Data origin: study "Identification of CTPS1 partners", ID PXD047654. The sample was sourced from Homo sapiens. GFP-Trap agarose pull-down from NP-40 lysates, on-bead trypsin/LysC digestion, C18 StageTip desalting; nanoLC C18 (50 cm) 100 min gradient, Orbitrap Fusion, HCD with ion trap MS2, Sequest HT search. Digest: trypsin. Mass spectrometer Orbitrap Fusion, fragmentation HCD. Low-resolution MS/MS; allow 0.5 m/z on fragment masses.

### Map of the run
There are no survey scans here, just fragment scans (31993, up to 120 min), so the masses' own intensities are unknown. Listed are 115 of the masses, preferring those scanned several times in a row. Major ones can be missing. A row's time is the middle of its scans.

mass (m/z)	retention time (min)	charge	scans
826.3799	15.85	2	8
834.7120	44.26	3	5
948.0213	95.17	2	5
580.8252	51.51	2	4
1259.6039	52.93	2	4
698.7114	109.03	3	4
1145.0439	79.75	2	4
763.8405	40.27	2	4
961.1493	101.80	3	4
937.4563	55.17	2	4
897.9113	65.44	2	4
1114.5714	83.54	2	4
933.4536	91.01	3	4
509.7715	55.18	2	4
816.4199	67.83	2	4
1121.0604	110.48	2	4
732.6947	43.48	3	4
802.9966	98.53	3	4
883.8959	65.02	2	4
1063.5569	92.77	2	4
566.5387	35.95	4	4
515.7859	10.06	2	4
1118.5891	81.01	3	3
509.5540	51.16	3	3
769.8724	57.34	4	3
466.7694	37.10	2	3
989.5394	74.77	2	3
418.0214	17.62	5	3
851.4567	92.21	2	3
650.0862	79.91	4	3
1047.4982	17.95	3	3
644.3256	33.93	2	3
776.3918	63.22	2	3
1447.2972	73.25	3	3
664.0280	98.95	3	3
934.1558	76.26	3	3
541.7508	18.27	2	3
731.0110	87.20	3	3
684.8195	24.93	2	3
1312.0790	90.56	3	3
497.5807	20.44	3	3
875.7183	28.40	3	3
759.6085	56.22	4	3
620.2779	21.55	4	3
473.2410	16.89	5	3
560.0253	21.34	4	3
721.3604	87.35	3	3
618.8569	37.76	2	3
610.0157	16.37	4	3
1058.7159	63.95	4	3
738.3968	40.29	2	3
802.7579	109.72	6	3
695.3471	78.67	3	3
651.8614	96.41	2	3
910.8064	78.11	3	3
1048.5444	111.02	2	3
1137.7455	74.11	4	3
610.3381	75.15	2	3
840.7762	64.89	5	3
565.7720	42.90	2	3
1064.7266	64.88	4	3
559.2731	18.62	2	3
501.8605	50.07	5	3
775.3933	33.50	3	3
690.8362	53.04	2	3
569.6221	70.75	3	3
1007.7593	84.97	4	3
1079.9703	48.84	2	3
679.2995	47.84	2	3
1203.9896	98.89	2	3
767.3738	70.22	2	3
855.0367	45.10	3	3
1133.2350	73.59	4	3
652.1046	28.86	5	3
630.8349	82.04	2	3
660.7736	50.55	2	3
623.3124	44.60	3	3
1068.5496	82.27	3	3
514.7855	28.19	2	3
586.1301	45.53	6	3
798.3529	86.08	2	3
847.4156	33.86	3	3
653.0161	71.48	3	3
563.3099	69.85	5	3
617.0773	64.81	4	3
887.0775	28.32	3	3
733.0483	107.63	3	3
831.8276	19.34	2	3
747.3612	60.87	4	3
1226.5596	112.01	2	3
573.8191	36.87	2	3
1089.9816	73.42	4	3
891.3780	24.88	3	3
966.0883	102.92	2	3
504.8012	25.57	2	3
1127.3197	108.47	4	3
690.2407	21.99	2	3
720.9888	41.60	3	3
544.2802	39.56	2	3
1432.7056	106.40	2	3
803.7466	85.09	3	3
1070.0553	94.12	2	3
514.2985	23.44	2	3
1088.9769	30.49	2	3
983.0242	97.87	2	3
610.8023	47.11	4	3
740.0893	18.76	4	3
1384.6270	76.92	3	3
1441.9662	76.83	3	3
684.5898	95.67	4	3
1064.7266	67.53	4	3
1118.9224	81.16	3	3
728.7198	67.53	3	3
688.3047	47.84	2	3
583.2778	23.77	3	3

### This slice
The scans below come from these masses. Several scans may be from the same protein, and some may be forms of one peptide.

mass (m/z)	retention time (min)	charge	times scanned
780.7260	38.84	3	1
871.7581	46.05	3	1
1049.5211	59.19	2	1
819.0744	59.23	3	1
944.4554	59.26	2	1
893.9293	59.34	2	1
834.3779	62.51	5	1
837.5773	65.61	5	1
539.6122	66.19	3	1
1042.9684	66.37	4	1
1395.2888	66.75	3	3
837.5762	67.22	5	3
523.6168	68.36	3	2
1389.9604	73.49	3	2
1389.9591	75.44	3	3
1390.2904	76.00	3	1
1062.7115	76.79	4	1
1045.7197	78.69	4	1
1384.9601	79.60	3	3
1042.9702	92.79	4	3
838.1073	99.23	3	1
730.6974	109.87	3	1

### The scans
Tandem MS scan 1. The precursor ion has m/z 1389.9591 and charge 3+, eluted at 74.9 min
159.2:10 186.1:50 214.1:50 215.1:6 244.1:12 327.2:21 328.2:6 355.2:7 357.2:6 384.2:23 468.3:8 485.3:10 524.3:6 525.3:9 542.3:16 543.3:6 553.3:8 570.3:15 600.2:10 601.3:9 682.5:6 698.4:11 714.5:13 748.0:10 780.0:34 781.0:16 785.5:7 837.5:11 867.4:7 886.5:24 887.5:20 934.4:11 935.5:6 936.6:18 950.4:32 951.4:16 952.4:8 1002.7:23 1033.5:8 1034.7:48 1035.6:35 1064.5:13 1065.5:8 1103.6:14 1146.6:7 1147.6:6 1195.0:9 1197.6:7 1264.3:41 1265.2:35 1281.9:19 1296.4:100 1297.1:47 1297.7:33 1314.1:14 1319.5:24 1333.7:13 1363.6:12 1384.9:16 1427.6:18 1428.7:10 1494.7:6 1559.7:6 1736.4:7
Peptide call: NVLGWQDANSTEFDPTTSHPVVVDMPEHNPGQM[Oxidation]GGTMR 60% or NVLGWQDANSTEFDPTTSHPVVVDMPEHNPGQMGGTM[Oxidation]R 30%
Source protein: CTP synthase 1 (CTPS1, P17812)
What each peak is (top candidate): Imm-W at 159.2, a2+ at 186.1, b2+ at 214.1, b3+ at 327.2, b4+ at 384.2, a5+ at 542.3, b5-NH3+ at 553.3, b5+ at 570.3, b6+ at 698.4, y13++ at 714.5, y14++ at 780.0, a7+ at 785.5, y15++ at 837.5, b8-NH3+ at 867.4, y17++ at 936.6, y9+ at 950.4, y9+ iso1 at 951.4, y19++ at 1034.7, y10+ at 1064.5, y10+ iso1 at 1065.5, y21++ at 1146.6, y24++ at 1296.4, y13+ at 1427.6, y13+ iso1 at 1428.7, b14-H2O+ at 1559.7

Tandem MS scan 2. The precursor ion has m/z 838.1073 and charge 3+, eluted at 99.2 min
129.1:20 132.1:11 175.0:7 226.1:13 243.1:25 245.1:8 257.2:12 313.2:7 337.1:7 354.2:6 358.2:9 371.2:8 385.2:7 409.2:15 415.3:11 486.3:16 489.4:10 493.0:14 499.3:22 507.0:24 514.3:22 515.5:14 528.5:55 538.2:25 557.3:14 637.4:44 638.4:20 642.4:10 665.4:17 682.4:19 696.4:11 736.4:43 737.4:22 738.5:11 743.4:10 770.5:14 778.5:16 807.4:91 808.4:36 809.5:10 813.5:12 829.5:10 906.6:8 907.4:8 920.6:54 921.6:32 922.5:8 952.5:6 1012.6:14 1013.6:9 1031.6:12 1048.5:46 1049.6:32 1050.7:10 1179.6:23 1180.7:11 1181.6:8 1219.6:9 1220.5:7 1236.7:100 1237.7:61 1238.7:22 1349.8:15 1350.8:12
Peptide call: NQKKPFLGVC[Trioxidation]LGMQLAVVEFSR 90%
Source protein: CTP synthase 1 (CTPS1, P17812)
What each peak is: y1+ at 175.0, b2-NH3+ at 226.1, b2+ at 243.1, y2-NH3+ at 245.1, b3-NH3+ at 354.2, b3+ at 371.2, y3+ at 409.2, b4+ at 499.3, b9++ at 507.0, y4+ at 538.2, y5+ at 637.4, y5+ iso1 at 638.4, y6+ at 736.4, y6+ iso1 at 737.4, b6+ at 743.4, y7+ at 807.4, y7+ iso1 at 808.4, y8+ at 920.6, y8+ iso1 at 921.6, b9+ at 1012.6, b9+ iso1 at 1013.6, y9-NH3+ at 1031.6, y9+ at 1048.5, y9+ iso1 at 1049.6, y10+ at 1179.6, y10+ iso1 at 1180.7, y11-NH3+ at 1219.6, y11-NH3+ iso1 at 1220.5, y11+ at 1236.7, y11+ iso1 at 1237.7, y12+ at 1349.8, y12+ iso1 at 1350.8

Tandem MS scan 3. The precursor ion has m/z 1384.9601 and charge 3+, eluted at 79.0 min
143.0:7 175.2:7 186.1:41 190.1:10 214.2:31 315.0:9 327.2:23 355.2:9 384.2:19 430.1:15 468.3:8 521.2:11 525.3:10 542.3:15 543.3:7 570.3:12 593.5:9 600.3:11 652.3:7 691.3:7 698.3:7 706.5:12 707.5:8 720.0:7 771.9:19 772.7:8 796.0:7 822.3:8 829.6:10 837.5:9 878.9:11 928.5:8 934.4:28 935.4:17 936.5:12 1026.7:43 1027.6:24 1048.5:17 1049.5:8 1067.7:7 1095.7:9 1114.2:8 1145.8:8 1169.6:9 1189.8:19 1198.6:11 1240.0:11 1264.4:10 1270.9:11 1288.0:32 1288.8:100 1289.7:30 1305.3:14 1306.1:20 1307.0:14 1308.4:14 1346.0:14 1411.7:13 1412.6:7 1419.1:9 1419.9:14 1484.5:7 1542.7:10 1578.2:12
Peptide call: NVLGWQDANSTEFDPTTSHPVVVDMPEHNPGQMGGTMR selected as M+1 80%
Source protein: CTP synthase 1 (CTPS1, P17812), if the peptide is right
What each peak is: y1+ at 175.2, a2+ at 186.1, b2+ at 214.2, b3+ at 327.2, b4+ at 384.2, y5+ at 521.2, a5+ at 542.3, b5+ at 570.3, y11++ at 593.5, y6+ at 652.3, b6+ at 698.3, y13++ at 706.5, y14++ at 771.9, y15++ at 829.6, y8+ at 837.5, y16++ at 878.9, y17++ at 928.5, y9+ at 934.4, y9+ iso1 at 935.4, y19++ at 1026.7, y10+ at 1048.5, y10+ iso1 at 1049.5, y31+++ at 1114.2, b11-NH3+ at 1169.6, b22++ at 1198.6, y24++ at 1288.0, y25++ at 1346.0, y13+ at 1411.7, y13+ iso1 at 1412.6, y26++ at 1419.1, b26++ at 1419.9, b27++ at 1484.5, y14+ at 1542.7, y29++ at 1578.2

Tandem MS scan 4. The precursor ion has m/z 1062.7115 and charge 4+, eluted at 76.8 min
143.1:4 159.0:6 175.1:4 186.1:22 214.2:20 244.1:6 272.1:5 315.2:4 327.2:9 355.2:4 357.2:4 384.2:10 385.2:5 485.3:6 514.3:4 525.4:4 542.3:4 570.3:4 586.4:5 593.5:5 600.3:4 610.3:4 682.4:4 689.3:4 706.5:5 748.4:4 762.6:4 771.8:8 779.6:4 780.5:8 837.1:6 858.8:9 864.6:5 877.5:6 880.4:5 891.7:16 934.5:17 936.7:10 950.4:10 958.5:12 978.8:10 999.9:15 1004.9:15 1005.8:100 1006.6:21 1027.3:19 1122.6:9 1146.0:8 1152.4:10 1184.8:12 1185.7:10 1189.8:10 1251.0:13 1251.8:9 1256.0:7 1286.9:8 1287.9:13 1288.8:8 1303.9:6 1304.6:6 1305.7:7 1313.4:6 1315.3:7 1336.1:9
Peptide call: NVLGWQDANSTEFDPTTS[Phospho]HPVVVDM[Oxidation]PEHNPGQMGGTMR 50% or NVLGWQDANSTEFDPTT[Phospho]SHPVVVDM[Oxidation]PEHNPGQMGGTMR 15% or NVLGWQDANSTEFDPT[Phospho]TSHPVVVDM[Oxidation]PEHNPGQMGGTMR 15% or NVLGWQDANS[Phospho]TEFDPTTSHPVVVDM[Oxidation]PEHNPGQMGGTMR 5%
Source protein: CTP synthase 1 (CTPS1, P17812)
What each peak is (top candidate): Imm-W at 159.0, y1+ at 175.1, a2+ at 186.1, b2+ at 214.2, b3+ at 327.2, b4+ at 384.2, a5+ at 542.3, b5+ at 570.3, y11++ at 593.5, y13++ at 706.5, y23+++ or y24-H3PO4+++ at 858.8, y9+ at 934.5, y17++ at 936.7, y26+++ at 978.8, y31+++ at 1146.0, b22-H3PO4++ at 1189.8, y23++ at 1287.9, y24++ at 1336.1

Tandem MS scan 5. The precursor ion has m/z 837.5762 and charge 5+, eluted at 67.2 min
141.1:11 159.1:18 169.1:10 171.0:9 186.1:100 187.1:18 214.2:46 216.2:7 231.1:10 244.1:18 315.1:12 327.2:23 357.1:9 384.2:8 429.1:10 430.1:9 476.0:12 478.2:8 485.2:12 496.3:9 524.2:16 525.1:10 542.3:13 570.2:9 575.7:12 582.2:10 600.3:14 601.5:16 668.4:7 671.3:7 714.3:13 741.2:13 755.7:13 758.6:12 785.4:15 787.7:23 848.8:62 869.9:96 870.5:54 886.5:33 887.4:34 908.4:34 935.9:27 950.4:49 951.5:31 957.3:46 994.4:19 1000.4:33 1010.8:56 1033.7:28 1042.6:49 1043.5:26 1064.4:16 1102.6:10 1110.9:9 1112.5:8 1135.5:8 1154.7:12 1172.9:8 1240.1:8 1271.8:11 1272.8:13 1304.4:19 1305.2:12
Peptide call: NVLGWQDANSTEFDPTTSHPVVVDM[Oxidation]PEHNPGQM[Oxidation]GGTMR 60% or NVLGWQDANSTEFDPTTSHPVVVDM[Oxidation]PEHNPGQMGGTM[Oxidation]R 30%
Source protein: CTP synthase 1 (CTPS1, P17812)
What each peak is (top candidate): Imm-W at 159.1, a2+ at 186.1, b2+ at 214.2, b3+ at 327.2, b4+ at 384.2, y9++ at 476.0, a5+ at 542.3, b5+ at 570.2, y11++ at 601.5, y6+ at 668.4, y13++ at 714.3, y20+++ at 741.2, a7+ at 785.4, y24+++ at 869.9, y25+++ at 908.4, y9+ at 950.4, y9+ iso1 at 951.5, y26+++ at 957.3, y27+++ at 1000.4, y19++ at 1042.6, y10+ at 1064.4, y20++ at 1110.9, y21++ at 1154.7, y24++ at 1304.4

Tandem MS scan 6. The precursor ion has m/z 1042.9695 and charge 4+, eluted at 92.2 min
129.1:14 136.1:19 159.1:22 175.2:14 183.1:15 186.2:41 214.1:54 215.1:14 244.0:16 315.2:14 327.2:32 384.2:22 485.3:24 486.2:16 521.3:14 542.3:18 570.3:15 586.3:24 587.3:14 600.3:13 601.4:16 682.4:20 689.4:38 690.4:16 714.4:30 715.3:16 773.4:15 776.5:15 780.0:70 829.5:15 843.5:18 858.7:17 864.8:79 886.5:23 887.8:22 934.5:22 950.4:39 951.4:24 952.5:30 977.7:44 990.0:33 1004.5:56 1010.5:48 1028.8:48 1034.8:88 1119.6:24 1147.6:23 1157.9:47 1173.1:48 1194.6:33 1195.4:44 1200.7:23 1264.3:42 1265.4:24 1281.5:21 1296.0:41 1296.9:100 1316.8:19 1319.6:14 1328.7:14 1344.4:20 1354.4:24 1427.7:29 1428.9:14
Peptide call: NVLGWQDANSTEFDPTTSHPVVVDMPEHNPGQM[Oxidation]GGTMR selected as M+1 60% or NVLGWQ[Deamidated]DANSTEFDPTTSHPVVVDMPEHNPGQM[Oxidation]GGTMR 10% or NVLGWQDAN[Deamidated]STEFDPTTSHPVVVDMPEHNPGQM[Oxidation]GGTMR 10%
Source protein: CTP synthase 1 (CTPS1, P17812), if the peptide is right
What each peak is (top candidate): Imm-W at 159.1, y1+ at 175.2, a2+ at 186.2, b2+ at 214.1, b3+ at 327.2, b4+ at 384.2, y5+ at 521.3, a5+ at 542.3, b5+ at 570.3, y11++ at 601.4, y13++ at 714.4, y14++ at 780.0, y24+++ at 864.8, y9+ at 950.4, y9+ iso1 at 951.4, y28+++ at 1028.8, y19++ at 1034.8, y32+++ at 1157.9, y35+++ at 1281.5, y24++ at 1296.0, y13+ at 1427.7, y13+ iso1 at 1428.9

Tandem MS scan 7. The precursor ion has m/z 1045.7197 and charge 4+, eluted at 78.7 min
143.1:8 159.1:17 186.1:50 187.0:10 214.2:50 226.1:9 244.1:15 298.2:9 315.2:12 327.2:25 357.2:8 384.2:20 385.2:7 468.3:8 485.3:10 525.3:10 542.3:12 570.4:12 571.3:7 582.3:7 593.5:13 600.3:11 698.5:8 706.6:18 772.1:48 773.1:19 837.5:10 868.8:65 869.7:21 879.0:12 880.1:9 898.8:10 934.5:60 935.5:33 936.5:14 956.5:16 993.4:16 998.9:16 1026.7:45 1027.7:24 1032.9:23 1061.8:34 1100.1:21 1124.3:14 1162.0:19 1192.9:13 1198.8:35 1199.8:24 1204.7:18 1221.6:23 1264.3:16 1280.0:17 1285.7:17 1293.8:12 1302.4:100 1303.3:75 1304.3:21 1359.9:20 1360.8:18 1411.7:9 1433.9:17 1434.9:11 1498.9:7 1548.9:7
Peptide call: NVLGWQDANSTEFDPTTS[Formyl]HPVVVDMPEHNPGQMGGTMR 15% or NVLGWQDANSTEFDPT[Formyl]TSHPVVVDMPEHNPGQMGGTMR 10% or NVLGWQDANSTEFDPTT[Formyl]SHPVVVDMPEHNPGQMGGTMR 10%
Source protein: CTP synthase 1 (CTPS1, P17812), if the peptide is right
What each peak is (top candidate): Imm-W at 159.1, a2+ at 186.1, b2+ at 214.2, b3+ at 327.2, b4+ at 384.2, b4+ iso1 at 385.2, a5+ at 542.3, b5+ at 570.4, y11++ at 593.5, b6+ at 698.5, y13++ at 706.6, y14++ at 772.1, y8+ at 837.5, y24+++ at 868.8, y16++ at 879.0, y9+ at 934.5, y9+ iso1 at 935.5, y27+++ at 998.9, y19++ at 1026.7, y29+++ at 1061.8, y24++ at 1302.4, y25++ at 1359.9, y13+ at 1411.7, b26++ at 1433.9

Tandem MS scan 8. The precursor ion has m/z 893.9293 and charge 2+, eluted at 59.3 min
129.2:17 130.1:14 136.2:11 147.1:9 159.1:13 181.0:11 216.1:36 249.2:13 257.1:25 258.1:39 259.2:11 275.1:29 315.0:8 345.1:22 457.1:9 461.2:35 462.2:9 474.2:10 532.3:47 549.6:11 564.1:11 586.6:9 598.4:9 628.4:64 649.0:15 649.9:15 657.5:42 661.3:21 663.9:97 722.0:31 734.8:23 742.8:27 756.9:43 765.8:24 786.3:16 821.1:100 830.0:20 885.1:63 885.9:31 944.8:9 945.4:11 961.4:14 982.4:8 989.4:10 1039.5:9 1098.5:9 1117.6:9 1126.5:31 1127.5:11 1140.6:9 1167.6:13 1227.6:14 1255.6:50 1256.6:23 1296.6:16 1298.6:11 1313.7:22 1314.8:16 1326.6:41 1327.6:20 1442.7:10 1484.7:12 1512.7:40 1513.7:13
Peptide call: SQEEPVRYHEAWQK 99%
Source protein: CTP synthase 1 (CTPS1, P17812)
What each peak is: Imm-Y at 136.2, y1+ at 147.1, Imm-W at 159.1, b2+ at 216.1, y2-H2O+ at 257.1, y2-NH3+ at 258.1, y2+ at 275.1, b3+ at 345.1, b4-NH3+ at 457.1, y3+ at 461.2, y3+ iso1 at 462.2, b4+ at 474.2, y4+ at 532.3, b10++ at 628.4, y10++ at 657.5, y5+ at 661.3, b11++ at 663.9, y11++ at 722.0, b12++ at 756.9, y12++ at 786.3, b13++ at 821.1, prec-H2O++ at 885.1, y7+ at 961.4, b8+ at 989.4, a9+ at 1098.5, y8+ at 1117.6, b9+ at 1126.5, b9+ iso1 at 1127.5, b10+ at 1255.6, b10+ iso1 at 1256.6, y10-NH3+ at 1296.6, a11+ at 1298.6, y10+ at 1313.7, y10+ iso1 at 1314.8, b11+ at 1326.6, b11+ iso1 at 1327.6, y11+ at 1442.7, a12+ at 1484.7, b12+ at 1512.7, b12+ iso1 at 1513.7

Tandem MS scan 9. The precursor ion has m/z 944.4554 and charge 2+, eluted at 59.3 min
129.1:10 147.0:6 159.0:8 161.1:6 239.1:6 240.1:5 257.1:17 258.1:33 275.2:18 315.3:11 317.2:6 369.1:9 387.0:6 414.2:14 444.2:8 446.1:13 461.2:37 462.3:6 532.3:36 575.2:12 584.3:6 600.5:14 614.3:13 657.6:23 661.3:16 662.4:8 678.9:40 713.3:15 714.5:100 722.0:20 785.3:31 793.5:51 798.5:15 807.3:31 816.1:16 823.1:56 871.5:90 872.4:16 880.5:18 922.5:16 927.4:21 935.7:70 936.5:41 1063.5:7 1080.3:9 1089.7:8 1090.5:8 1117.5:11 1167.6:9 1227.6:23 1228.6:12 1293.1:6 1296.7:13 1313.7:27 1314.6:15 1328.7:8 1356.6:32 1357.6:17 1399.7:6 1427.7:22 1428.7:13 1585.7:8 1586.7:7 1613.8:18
Against scan 8, this peptide measures about 101.05 Da heavier. Recurring here: scan 8's y2+, y3+, y4+, y5+, y8+, y10+, y10++ and y11++. Moved by the same mass: that scan's b2+ to 317.2 (b3+ here), b3+ to 446.1 (b4+ here), b4+ to 575.2 (b5+ here), b8+ to 1090.5 (b9+ here), b9+ to 1227.6 (b10+ here).
Peptide call: TSQEEPVRYHEAWQK 99%
Source protein: CTP synthase 1 (CTPS1, P17812)
What each peak is: y1-H2O+ at 129.1, y1+ at 147.0, Imm-W at 159.0, a2+ at 161.1, y2-H2O+ at 257.1, y2-NH3+ at 258.1, y2+ at 275.2, b3+ at 317.2, y3-NH3+ at 444.2, b4+ at 446.1, y3+ at 461.2, y3+ iso1 at 462.3, y4+ at 532.3, b5+ at 575.2, b10++ at 614.3, y10++ at 657.6, y5+ at 661.3, y5+ iso1 at 662.4, b11++ at 678.9, b12++ at 714.5, y11++ at 722.0, y6+ at 798.5, b13++ at 807.3, b14++ at 871.5, b8+ at 927.4, prec-H2O++ at 935.7, b9+ at 1090.5, y8+ at 1117.5, b10+ at 1227.6, b10+ iso1 at 1228.6, y10-NH3+ at 1296.7, y10+ at 1313.7, y10+ iso1 at 1314.6, a11+ at 1328.7, b11+ at 1356.6, b11+ iso1 at 1357.6, a12+ at 1399.7, b12+ at 1427.7, b12+ iso1 at 1428.7, a13+ at 1585.7, b13+ at 1613.8

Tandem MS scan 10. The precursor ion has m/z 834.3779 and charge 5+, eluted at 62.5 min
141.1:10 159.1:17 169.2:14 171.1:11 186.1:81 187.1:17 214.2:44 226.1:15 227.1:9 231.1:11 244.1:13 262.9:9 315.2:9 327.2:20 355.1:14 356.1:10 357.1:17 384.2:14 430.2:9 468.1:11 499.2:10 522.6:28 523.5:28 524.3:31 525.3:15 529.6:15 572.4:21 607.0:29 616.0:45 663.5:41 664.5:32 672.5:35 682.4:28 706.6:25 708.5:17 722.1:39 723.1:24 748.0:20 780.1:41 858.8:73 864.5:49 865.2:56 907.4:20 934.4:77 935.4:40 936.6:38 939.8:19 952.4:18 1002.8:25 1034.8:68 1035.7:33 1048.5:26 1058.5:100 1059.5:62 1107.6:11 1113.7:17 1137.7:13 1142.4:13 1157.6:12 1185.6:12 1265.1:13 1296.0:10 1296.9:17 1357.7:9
Peptide call: NVLGWQDANSTEFDPTTSHPVVVDM[Oxidation]PEHNPGQMGGTMR 90%
Source protein: CTP synthase 1 (CTPS1, P17812)
What each peak is: Imm-W at 159.1, a2+ at 186.1, b2+ at 214.2, b3+ at 327.2, b4+ at 384.2, y9++ at 468.1, y13++ at 706.6, y7+ or y14++ at 780.1, y24+++ at 864.5, y9+ at 934.4, y9+ iso1 at 935.4, y19++ at 1034.8, y10+ at 1048.5, y21-H2O++ at 1137.7, y32+++ at 1157.6, y11+ at 1185.6, y24++ at 1296.0

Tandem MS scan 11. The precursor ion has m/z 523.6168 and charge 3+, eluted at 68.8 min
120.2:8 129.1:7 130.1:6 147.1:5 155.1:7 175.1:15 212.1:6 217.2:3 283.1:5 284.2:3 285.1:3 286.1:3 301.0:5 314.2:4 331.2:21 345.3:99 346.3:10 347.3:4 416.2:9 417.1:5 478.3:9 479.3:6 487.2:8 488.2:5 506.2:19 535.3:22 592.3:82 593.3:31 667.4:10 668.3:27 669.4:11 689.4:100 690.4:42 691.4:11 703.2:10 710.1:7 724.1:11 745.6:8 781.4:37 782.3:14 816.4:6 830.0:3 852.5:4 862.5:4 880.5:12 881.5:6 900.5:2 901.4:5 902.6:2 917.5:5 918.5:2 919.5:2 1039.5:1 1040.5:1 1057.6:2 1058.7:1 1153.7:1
Peptide call: LCSAHGVLVPGGFGVR 99%
Source protein: CTP synthase 1 (CTPS1, P17812)
What each peak is: Imm-F at 120.2, y1+ at 175.1, b2+ at 217.2, b6++ at 285.1, y3-NH3+ at 314.2, y3+ at 331.2, y7++ at 345.3, y4+ at 478.3, y5+ at 535.3, y6+ at 592.3, y6+ iso1 at 593.3, b7+ at 668.3, b7+ iso1 at 669.4, y7+ at 689.4, y7+ iso1 at 690.4, b8+ at 781.4, b8+ iso1 at 782.3, b9-H2O+ at 862.5, b9+ at 880.5, b9+ iso1 at 881.5, y9+ at 901.4, y9+ iso1 at 902.6, y11+ at 1057.6, y11+ iso1 at 1058.7

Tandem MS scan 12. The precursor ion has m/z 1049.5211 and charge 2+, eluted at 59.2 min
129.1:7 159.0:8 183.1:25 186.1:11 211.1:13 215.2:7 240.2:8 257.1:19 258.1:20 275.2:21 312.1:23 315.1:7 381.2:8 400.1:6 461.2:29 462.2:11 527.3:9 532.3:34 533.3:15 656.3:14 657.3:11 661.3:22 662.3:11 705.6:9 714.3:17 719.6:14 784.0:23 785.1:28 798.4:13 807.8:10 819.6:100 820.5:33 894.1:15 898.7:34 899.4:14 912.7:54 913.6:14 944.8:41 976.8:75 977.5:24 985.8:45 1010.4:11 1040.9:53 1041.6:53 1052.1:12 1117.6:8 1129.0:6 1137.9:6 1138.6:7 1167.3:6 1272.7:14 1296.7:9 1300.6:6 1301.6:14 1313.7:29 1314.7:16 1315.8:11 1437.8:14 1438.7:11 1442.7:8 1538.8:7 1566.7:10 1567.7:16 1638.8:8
Against scan 9, the neutral mass is about 210.13 Da heavier. Recurring here: that scan's y2+, y3+, y4+, y5+, y6+, y8+ and y10+. Shifted by that mass, divided by the ion's charge: scan 9's b3+ to 527.3 (b5+ here), b4+ to 656.3 (b6+ here), b9+ to 1300.6 (b11+ here), b10+ to 1437.8 (b12+ here), b10++ to 719.6 (b12++ here).
Peptide call: PITSQEEPVRYHEAWQK 99%
Source protein: CTP synthase 1 (CTPS1, P17812)
What each peak is: y1-H2O+ at 129.1, Imm-W at 159.0, a2+ at 183.1, b2+ at 211.1, y2-H2O+ at 257.1, y2+ at 275.2, b3+ at 312.1, b4-H2O+ at 381.2, y3+ at 461.2, y3+ iso1 at 462.2, b5+ at 527.3, y4+ at 532.3, y4+ iso1 at 533.3, b6+ at 656.3, y5+ at 661.3, y5+ iso1 at 662.3, b12++ at 719.6, b13++ at 784.0, y6+ at 798.4, b14++ at 819.6, y14++ at 894.1, b15++ at 912.7, y15++ at 944.8, b16++ at 976.8, prec-H2O++ at 1040.9, y8+ at 1117.6, a11+ at 1272.7, y10-NH3+ at 1296.7, b11+ at 1300.6, y10+ at 1313.7, y10+ iso1 at 1314.7, b12+ at 1437.8, b12+ iso1 at 1438.7, y11+ at 1442.7, a13+ at 1538.8, b13+ at 1566.7

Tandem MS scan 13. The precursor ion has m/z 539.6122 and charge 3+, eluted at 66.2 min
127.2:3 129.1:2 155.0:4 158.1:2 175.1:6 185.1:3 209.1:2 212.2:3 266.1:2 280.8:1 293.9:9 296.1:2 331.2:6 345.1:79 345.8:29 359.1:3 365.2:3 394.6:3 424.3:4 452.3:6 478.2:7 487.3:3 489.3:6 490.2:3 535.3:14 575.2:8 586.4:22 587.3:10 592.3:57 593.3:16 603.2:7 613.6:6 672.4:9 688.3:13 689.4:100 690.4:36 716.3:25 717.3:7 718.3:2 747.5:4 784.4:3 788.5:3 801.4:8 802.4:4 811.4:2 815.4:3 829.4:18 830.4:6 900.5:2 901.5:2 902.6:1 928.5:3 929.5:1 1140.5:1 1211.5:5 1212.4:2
Relative to scan 11, the neutral mass is about 47.99 Da heavier. Shared peaks include that scan's y1+, y3+, y4+, y5+, y6+, y7+, y7++ and y9+. Shifted by that mass: scan 11's b7+ to 716.3, b8+ to 829.4, b9+ to 928.5.
Peptide call: LC[Trioxidation]SAHGVLVPGGFGVR 80%
Source protein: CTP synthase 1 (CTPS1, P17812), if the peptide is right
What each peak is: y1+ at 175.1, y3+ at 331.2, y7++ at 345.1, y4+ at 478.2, y5+ at 535.3, y6-NH3+ at 575.2, y6+ at 592.3, y6+ iso1 at 593.3, b14++ at 672.4, a7+ at 688.3, y7+ at 689.4, y7+ iso1 at 690.4, b7+ at 716.3, b7+ iso1 at 717.3, y8+ at 788.5, b8-H2O+ at 811.4, b8+ at 829.4, b8+ iso1 at 830.4, y9+ at 901.5, y9+ iso1 at 902.6, b9+ at 928.5, b9+ iso1 at 929.5

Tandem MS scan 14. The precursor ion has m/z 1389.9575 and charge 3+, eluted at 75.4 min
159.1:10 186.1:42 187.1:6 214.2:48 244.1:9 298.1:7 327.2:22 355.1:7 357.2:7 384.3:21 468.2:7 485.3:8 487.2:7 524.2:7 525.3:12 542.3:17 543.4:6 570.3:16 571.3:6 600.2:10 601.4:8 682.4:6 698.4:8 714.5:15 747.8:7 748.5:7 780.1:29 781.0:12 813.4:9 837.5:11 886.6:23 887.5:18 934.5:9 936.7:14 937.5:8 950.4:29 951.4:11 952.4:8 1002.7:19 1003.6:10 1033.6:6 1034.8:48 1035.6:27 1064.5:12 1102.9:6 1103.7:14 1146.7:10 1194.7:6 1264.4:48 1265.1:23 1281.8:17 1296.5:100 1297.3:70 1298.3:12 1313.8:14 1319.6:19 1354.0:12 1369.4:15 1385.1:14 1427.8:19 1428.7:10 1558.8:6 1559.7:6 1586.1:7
The same neutral mass as scan 10, at another charge, but 13 min later. A modification may sit on another residue here, which would move the fragments between the two sites. Shared peaks include that scan's b2+, b3+, b4+, y19++ and y24++.
Peptide call: NVLGWQDANSTEFDPTTSHPVVVDMPEHNPGQM[Oxidation]GGTMR 65% or NVLGWQDANSTEFDPTTSHPVVVDMPEHNPGQMGGTM[Oxidation]R 35%
Source protein: CTP synthase 1 (CTPS1, P17812)
What each peak is (top candidate): Imm-W at 159.1, a2+ at 186.1, b2+ at 214.2, b3+ at 327.2, b4+ at 384.3, a5+ at 542.3, b5+ at 570.3, b5+ iso1 at 571.3, b6+ at 698.4, y13++ at 714.5, y14++ at 780.1, b7+ at 813.4, y15++ at 837.5, y17++ at 936.7, y9+ at 950.4, y9+ iso1 at 951.4, y19++ at 1034.8, y10+ at 1064.5, y20++ at 1102.9, y21++ at 1146.7, y24++ at 1296.5, y25++ at 1354.0, y14+ at 1558.8

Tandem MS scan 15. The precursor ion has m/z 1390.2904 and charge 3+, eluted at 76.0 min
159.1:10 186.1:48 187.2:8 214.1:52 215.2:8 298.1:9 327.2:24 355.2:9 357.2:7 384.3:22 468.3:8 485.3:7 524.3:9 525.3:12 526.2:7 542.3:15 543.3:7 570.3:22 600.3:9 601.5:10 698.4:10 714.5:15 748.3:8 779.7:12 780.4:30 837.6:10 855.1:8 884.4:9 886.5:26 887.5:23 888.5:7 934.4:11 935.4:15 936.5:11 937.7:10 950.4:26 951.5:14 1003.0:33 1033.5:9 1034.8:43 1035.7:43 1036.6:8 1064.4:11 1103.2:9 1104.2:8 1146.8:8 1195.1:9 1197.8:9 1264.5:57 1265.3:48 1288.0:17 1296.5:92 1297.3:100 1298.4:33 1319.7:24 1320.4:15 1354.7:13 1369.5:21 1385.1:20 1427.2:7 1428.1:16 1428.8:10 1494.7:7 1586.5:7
Peptide call: NVLGWQDANSTEFDPTTSHPVVVDMPEHNPGQM[Oxidation]GGTMR selected as M+1 25% or NVLGWQDANSTEFDPTTSHPVVVDMPEHNPGQ[Deamidated]M[Oxidation]GGTMR 25% or NVLGWQDANSTEFDPTTSHPVVVDMPEHN[Deamidated]PGQM[Oxidation]GGTMR 10% or NVLGWQDANSTEFDPTTSHPVVVDMPEHN[Deamidated]PGQMGGTM[Oxidation]R 5%
Source protein: CTP synthase 1 (CTPS1, P17812), if the peptide is right
What each peak is (top candidate): Imm-W at 159.1, a2+ at 186.1, b2+ at 214.1, b3+ at 327.2, b4+ at 384.3, a5+ at 542.3, b5+ at 570.3, y11++ at 601.5, b6+ at 698.4, y13++ at 714.5, y15++ at 837.6, b8+ at 884.4, y9+ at 950.4, y9+ iso1 at 951.5, y19++ at 1034.8, y10+ at 1064.4, y20++ at 1103.2, y21++ at 1146.8, y24++ at 1296.5, y26++ at 1427.2

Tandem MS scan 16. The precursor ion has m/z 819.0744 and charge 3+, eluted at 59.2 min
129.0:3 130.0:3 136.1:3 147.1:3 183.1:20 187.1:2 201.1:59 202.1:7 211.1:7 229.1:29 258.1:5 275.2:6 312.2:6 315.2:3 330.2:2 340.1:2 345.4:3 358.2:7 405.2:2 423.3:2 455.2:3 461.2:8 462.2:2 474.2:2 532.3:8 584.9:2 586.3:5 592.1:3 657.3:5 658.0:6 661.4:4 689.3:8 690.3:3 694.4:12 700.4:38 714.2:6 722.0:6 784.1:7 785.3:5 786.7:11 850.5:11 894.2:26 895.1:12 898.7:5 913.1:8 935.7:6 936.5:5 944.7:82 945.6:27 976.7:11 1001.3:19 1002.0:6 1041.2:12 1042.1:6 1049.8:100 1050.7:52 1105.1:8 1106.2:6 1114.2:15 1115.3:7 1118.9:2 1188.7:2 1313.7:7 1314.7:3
Against scan 12, the neutral mass is about 357.17 Da heavier. Recurring here: that scan's y2+, y3+, y4+, y5+, y10+, y14++ and y15++.
Peptide call: DLEPITSQEEPVRYHEAWQK 90%
Source protein: CTP synthase 1 (CTPS1, P17812)
What each peak is: Imm-Y at 136.1, y1+ at 147.1, a2+ at 201.1, b2-H2O+ at 211.1, b2+ at 229.1, y2-NH3+ at 258.1, y2+ at 275.2, a3+ at 330.2, b3-H2O+ at 340.1, b3+ at 358.2, b4+ at 455.2, y3+ at 461.2, y3+ iso1 at 462.2, y4+ at 532.3, y10++ at 657.3, y5+ at 661.4, y17-H2O+++ or y17-NH3+++ at 694.4, y17+++ at 700.4, y12++ at 786.7, y13++ at 850.5, y14++ at 894.2, y15++ at 944.7, y16++ at 1001.3, y17++ at 1049.8, y18-H2O++ at 1105.1, y18++ at 1114.2, y10+ at 1313.7, y10+ iso1 at 1314.7

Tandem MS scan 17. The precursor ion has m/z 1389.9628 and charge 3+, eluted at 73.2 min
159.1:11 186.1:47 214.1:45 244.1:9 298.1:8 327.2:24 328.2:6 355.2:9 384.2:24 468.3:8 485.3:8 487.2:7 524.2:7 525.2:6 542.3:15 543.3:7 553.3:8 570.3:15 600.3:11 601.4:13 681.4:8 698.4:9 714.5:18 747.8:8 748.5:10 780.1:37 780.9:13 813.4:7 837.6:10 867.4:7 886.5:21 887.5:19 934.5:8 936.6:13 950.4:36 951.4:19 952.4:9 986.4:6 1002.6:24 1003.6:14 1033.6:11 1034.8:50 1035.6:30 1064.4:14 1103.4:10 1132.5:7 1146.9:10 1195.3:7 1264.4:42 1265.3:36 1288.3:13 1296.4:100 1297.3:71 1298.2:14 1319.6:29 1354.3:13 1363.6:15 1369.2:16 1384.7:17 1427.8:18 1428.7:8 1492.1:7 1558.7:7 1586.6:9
Same neutral mass as scan 10, in a different charge state, but 11 min later. A modification may sit on another residue here, which would move the fragments between the two sites. The peaks in common include that scan's b2+, b3+, b4+, y19++ and y24++.
Peptide call: NVLGWQDANSTEFDPTTSHPVVVDMPEHNPGQM[Oxidation]GGTMR 65% or NVLGWQDANSTEFDPTTSHPVVVDMPEHNPGQMGGTM[Oxidation]R 30%
Source protein: CTP synthase 1 (CTPS1, P17812)
What each peak is (top candidate): Imm-W at 159.1, a2+ at 186.1, b2+ at 214.1, b3+ at 327.2, b4+ at 384.2, a5+ at 542.3, b5-NH3+ at 553.3, b5+ at 570.3, y11++ at 601.4, b6-NH3+ at 681.4, b6+ at 698.4, y13++ at 714.5, y14++ at 780.1, b7+ at 813.4, y15++ at 837.6, b8-NH3+ at 867.4, y17++ at 936.6, y9+ at 950.4, y9+ iso1 at 951.4, y19++ at 1034.8, y10+ at 1064.4, y20++ at 1103.4, y21++ at 1146.9, b36+++ at 1288.3, y24++ at 1296.4, y27++ at 1492.1, y14+ at 1558.7

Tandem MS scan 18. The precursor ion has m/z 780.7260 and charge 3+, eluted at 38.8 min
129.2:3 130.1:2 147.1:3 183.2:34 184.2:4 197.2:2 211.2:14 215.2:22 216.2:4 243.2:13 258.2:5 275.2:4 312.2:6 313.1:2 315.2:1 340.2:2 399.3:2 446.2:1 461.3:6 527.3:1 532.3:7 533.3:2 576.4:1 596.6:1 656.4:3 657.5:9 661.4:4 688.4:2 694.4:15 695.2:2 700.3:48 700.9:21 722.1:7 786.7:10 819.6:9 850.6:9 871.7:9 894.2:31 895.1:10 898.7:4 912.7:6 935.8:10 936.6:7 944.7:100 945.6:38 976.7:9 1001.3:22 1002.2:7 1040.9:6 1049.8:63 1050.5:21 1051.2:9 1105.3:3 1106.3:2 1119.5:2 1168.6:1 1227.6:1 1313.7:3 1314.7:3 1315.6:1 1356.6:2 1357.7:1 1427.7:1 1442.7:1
Against scan 16, this peptide measures about 115.05 Da lighter. Shared peaks include scan 16's y10++, y12++, y13++, y14++, y15++, y16++, y17++ and y17+++. Moved by the same mass: scan 16's b3+ to 243.2 (b2+ here), b4+ to 340.2 (b3+ here).
Peptide call: LEPITSQEEPVRYHEAWQK 99%
Source protein: CTP synthase 1 (CTPS1, P17812)
What each peak is: y1-H2O+ at 129.2, y1+ at 147.1, a2+ at 215.2, b2+ at 243.2, y2-NH3+ at 258.2, y2+ at 275.2, a3+ at 312.2, b3+ at 340.2, y3+ at 461.3, y4+ at 532.3, y4+ iso1 at 533.3, y10++ at 657.5, y5+ at 661.4, y17-H2O+++ or y17-NH3+++ at 694.4, y17+++ at 700.3, y11++ at 722.1, y12++ at 786.7, y13++ at 850.6, y14++ at 894.2, y15-H2O++ or y15-NH3++ at 935.8, y15++ at 944.7, y16++ at 1001.3, y17++ at 1049.8, y10+ at 1313.7, y10+ iso1 at 1314.7, y11+ at 1442.7

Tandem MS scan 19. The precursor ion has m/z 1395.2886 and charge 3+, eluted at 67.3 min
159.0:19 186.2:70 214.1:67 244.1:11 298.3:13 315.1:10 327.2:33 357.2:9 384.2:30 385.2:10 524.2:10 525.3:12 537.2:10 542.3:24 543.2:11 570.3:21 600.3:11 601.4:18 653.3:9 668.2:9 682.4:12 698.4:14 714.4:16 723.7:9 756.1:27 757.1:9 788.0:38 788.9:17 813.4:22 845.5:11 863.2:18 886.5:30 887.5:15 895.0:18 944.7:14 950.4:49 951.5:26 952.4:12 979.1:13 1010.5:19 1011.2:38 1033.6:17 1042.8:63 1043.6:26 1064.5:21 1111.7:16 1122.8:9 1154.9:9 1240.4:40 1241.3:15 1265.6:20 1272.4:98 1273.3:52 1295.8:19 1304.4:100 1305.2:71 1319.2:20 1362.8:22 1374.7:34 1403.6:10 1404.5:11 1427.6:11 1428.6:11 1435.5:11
Against scan 10, the neutral mass is about 15.99 Da heavier. Shared peaks include scan 10's b2+, b3+ and b4+. Shifted by that mass, divided by the ion's charge: scan 10's y9+ to 950.4, y10+ to 1064.5, y13++ to 714.4, y19++ to 1042.8, y24++ to 1304.4.
Peptide call: NVLGWQDANSTEFDPTTSHPVVVDM[Oxidation]PEHNPGQMGGTM[Oxidation]R 80% or NVLGWQDANSTEFDPTTSHPVVVDM[Oxidation]PEHNPGQM[Oxidation]GGTMR 20%
Source protein: CTP synthase 1 (CTPS1, P17812)
What each peak is (top candidate): Imm-W at 159.0, a2+ at 186.2, b2+ at 214.1, b3+ at 327.2, b4+ at 384.2, b4+ iso1 at 385.2, y5+ at 537.2, a5+ at 542.3, b5+ at 570.3, y11++ at 601.4, y6+ at 668.2, b6+ at 698.4, y13++ at 714.4, y14++ at 788.0, b7+ at 813.4, y15++ at 845.5, y16++ at 895.0, y17++ at 944.7, y9+ at 950.4, y9+ iso1 at 951.5, y19-H2O++ at 1033.6, y19++ at 1042.8, y10+ at 1064.5, y21++ at 1154.9, y24++ at 1304.4, y13+ at 1427.6, y13+ iso1 at 1428.6, y26++ at 1435.5

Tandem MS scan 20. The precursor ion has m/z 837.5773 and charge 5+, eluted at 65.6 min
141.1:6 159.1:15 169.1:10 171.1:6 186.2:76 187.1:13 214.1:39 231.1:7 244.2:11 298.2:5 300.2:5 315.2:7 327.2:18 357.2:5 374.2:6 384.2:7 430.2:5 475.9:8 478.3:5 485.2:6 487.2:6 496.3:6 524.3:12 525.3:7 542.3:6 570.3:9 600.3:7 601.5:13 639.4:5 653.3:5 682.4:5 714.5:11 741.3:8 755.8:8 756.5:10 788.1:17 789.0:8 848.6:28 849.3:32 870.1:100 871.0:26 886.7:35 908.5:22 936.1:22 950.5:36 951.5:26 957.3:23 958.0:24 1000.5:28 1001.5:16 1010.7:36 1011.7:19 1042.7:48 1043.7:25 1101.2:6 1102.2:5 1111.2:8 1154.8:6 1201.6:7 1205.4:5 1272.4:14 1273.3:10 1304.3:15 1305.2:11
Relative to scan 10, the neutral mass is about 16.00 Da heavier. Shared peaks include that scan's b2+, b3+ and b4+. Shifted by that mass, divided by the ion's charge: that scan's y9+ to 950.5, y9++ to 475.9, y11+ to 1201.6, y13++ to 714.5, y19++ to 1042.7.
Peptide call: NVLGWQDANSTEFDPTTSHPVVVDM[Oxidation]PEHNPGQM[Oxidation]GGTMR 65% or NVLGWQDANSTEFDPTTSHPVVVDM[Oxidation]PEHNPGQMGGTM[Oxidation]R 25%
Source protein: CTP synthase 1 (CTPS1, P17812)
What each peak is (top candidate): Imm-W at 159.1, a2+ at 186.2, b2+ at 214.1, b3+ at 327.2, b4+ at 384.2, y9++ at 475.9, a5+ at 542.3, b5+ at 570.3, y11++ at 601.5, y13++ at 714.5, y20+++ at 741.3, y14++ at 788.1, y24+++ at 870.1, y25+++ at 908.5, y9+ at 950.5, y9+ iso1 at 951.5, y26+++ at 957.3, y27+++ at 1000.5, y19++ at 1042.7, y30+++ at 1101.2, y20++ at 1111.2, y21++ at 1154.8, y11+ at 1201.6, y22++ at 1205.4, y24++ at 1304.3

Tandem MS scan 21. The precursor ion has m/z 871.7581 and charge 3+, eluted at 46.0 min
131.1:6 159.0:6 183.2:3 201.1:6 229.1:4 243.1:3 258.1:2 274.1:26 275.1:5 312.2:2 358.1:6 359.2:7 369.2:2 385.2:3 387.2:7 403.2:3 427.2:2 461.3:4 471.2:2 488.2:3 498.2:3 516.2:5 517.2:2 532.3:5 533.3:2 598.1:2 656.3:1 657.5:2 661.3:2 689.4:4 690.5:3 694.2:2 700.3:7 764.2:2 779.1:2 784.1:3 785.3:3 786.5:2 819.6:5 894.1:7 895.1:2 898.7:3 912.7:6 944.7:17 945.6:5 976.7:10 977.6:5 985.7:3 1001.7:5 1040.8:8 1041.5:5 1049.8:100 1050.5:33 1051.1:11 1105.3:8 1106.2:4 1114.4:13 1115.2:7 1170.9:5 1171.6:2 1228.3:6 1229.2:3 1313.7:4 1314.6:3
Relative to scan 16, this peptide measures about 158.05 Da heavier. Shared peaks include scan 16's y4+, y5+, y10+, y10++, y14++, y15++, y17++ and y18++. Shifted by that mass: that scan's b2+ to 387.2 (b4+ here), b3+ to 516.2 (b5+ here).
Peptide call: SADLEPITSQEEPVRYHEAWQK 99%
Source protein: CTP synthase 1 (CTPS1, P17812)
What each peak is: a2+ at 131.1, y2-NH3+ at 258.1, b3+ at 274.1, a4+ at 359.2, b4+ at 387.2, y3+ at 461.3, a5+ at 488.2, b5-H2O+ at 498.2, b5+ at 516.2, b5+ iso1 at 517.2, y4+ at 532.3, y4+ iso1 at 533.3, y10++ at 657.5, y5+ at 661.3, y14++ at 894.1, y15++ at 944.7, b17++ at 976.7, b18++ at 1041.5, y17++ at 1049.8, y18++ at 1114.4, b11+ at 1171.6, y20++ at 1228.3, y10+ at 1313.7, y10+ iso1 at 1314.6

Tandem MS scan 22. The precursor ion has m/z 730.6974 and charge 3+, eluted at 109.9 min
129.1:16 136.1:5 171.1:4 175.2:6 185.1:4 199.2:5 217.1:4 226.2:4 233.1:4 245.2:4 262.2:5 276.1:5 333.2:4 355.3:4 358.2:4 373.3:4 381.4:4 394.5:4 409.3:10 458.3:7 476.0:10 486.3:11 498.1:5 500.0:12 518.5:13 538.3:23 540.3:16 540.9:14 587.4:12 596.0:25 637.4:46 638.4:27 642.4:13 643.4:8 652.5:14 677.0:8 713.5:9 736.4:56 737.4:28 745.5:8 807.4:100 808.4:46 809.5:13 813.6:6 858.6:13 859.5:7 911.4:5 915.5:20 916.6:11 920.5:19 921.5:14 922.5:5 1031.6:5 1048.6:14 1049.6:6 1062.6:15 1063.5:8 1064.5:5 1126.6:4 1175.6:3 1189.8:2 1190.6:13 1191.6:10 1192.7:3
Peptide call: no peptide assigned

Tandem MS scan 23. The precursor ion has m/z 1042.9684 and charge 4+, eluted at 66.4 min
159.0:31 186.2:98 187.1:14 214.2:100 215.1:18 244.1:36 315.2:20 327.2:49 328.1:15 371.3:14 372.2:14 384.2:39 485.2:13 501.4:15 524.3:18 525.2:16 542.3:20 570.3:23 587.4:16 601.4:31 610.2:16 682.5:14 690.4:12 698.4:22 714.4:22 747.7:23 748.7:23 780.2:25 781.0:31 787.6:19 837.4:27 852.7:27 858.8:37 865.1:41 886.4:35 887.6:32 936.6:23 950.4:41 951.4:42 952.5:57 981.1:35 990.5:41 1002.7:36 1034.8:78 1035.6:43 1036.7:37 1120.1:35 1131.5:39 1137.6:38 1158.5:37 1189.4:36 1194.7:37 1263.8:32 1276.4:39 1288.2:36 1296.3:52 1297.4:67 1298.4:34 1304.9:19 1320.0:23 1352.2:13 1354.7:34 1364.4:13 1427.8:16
Peptide call: NVLGWQDANSTEFDPTTSHPVVVDMPEHNPGQM[Oxidation]GGTMR selected as M+1 45% or NVLGWQDAN[Deamidated]STEFDPTTSHPVVVDMPEHNPGQM[Oxidation]GGTMR 20% or NVLGWQ[Deamidated]DANSTEFDPTTSHPVVVDMPEHNPGQM[Oxidation]GGTMR 10%
Source protein: CTP synthase 1 (CTPS1, P17812), if the peptide is right
What each peak is (top candidate): Imm-W at 159.0, a2+ at 186.2, b2+ at 214.2, b3+ at 327.2, b4+ at 384.2, a5+ at 542.3, b5+ at 570.3, y11++ at 601.4, y19+++ at 690.4, b6+ at 698.4, y13++ at 714.4, y15++ at 837.4, y17++ at 936.6, y9+ at 950.4, y19++ at 1034.8, y24++ at 1296.3, y37+++ at 1352.2

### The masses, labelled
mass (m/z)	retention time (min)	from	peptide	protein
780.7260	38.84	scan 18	LEPITSQEEPVRYHEAWQK	CTPS1
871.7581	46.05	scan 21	SADLEPITSQEEPVRYHEAWQK	CTPS1
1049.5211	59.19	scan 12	PITSQEEPVRYHEAWQK	CTPS1
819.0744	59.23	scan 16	DLEPITSQEEPVRYHEAWQK	CTPS1
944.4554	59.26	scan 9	TSQEEPVRYHEAWQK	CTPS1
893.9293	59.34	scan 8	SQEEPVRYHEAWQK	CTPS1
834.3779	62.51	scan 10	NVLGWQDANSTEFDPTTSHPVVVDM[Oxidation]PEHNPGQMGGTMR	CTPS1
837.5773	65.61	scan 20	NVLGWQDANSTEFDPTTSHPVVVDM[Oxidation]PEHNPGQM[Oxidation]GGTMR (site uncertain)	CTPS1
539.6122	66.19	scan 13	LC[Trioxidation]SAHGVLVPGGFGVR (uncertain)	CTPS1, if the peptide is right
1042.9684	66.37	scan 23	NVLGWQDANSTEFDPTTSHPVVVDMPEHNPGQM[Oxidation]GGTMR selected as M+1 (only a guess)	CTPS1, if the peptide is right
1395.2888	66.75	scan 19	NVLGWQDANSTEFDPTTSHPVVVDM[Oxidation]PEHNPGQMGGTM[Oxidation]R (site uncertain)	CTPS1
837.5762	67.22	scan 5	NVLGWQDANSTEFDPTTSHPVVVDM[Oxidation]PEHNPGQM[Oxidation]GGTMR (site uncertain)	CTPS1
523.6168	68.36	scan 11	LCSAHGVLVPGGFGVR	CTPS1
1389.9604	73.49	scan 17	NVLGWQDANSTEFDPTTSHPVVVDMPEHNPGQM[Oxidation]GGTMR (site uncertain)	CTPS1
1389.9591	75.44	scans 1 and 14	NVLGWQDANSTEFDPTTSHPVVVDMPEHNPGQM[Oxidation]GGTMR (site uncertain)	CTPS1
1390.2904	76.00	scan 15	NVLGWQDANSTEFDPTTSHPVVVDMPEHNPGQM[Oxidation]GGTMR selected as M+1 (only a guess)	CTPS1, if the peptide is right
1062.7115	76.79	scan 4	NVLGWQDANSTEFDPTTS[Phospho]HPVVVDM[Oxidation]PEHNPGQMGGTMR (site uncertain)	CTPS1
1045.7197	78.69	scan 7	NVLGWQDANSTEFDPTTS[Formyl]HPVVVDMPEHNPGQMGGTMR (only a guess)	CTPS1, if the peptide is right
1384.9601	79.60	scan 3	NVLGWQDANSTEFDPTTSHPVVVDMPEHNPGQMGGTMR selected as M+1 (uncertain)	CTPS1, if the peptide is right
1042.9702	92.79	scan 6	NVLGWQDANSTEFDPTTSHPVVVDMPEHNPGQM[Oxidation]GGTMR selected as M+1 (uncertain)	CTPS1, if the peptide is right
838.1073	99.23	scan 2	NQKKPFLGVC[Trioxidation]LGMQLAVVEFSR	CTPS1
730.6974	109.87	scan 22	unassigned	-

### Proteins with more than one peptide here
- Scans 1, 2, 4, 5, 8, 9, 10, 11, 12, 14, 16, 17, 18, 19, 20 and 21: 9 peptides of CTP synthase 1 (CTPS1, P17812). These scans cover residues 339-376 and 390-449 of its 591 residues. Scans 3, 6, 7, 13, 15 and 23 may belong here too.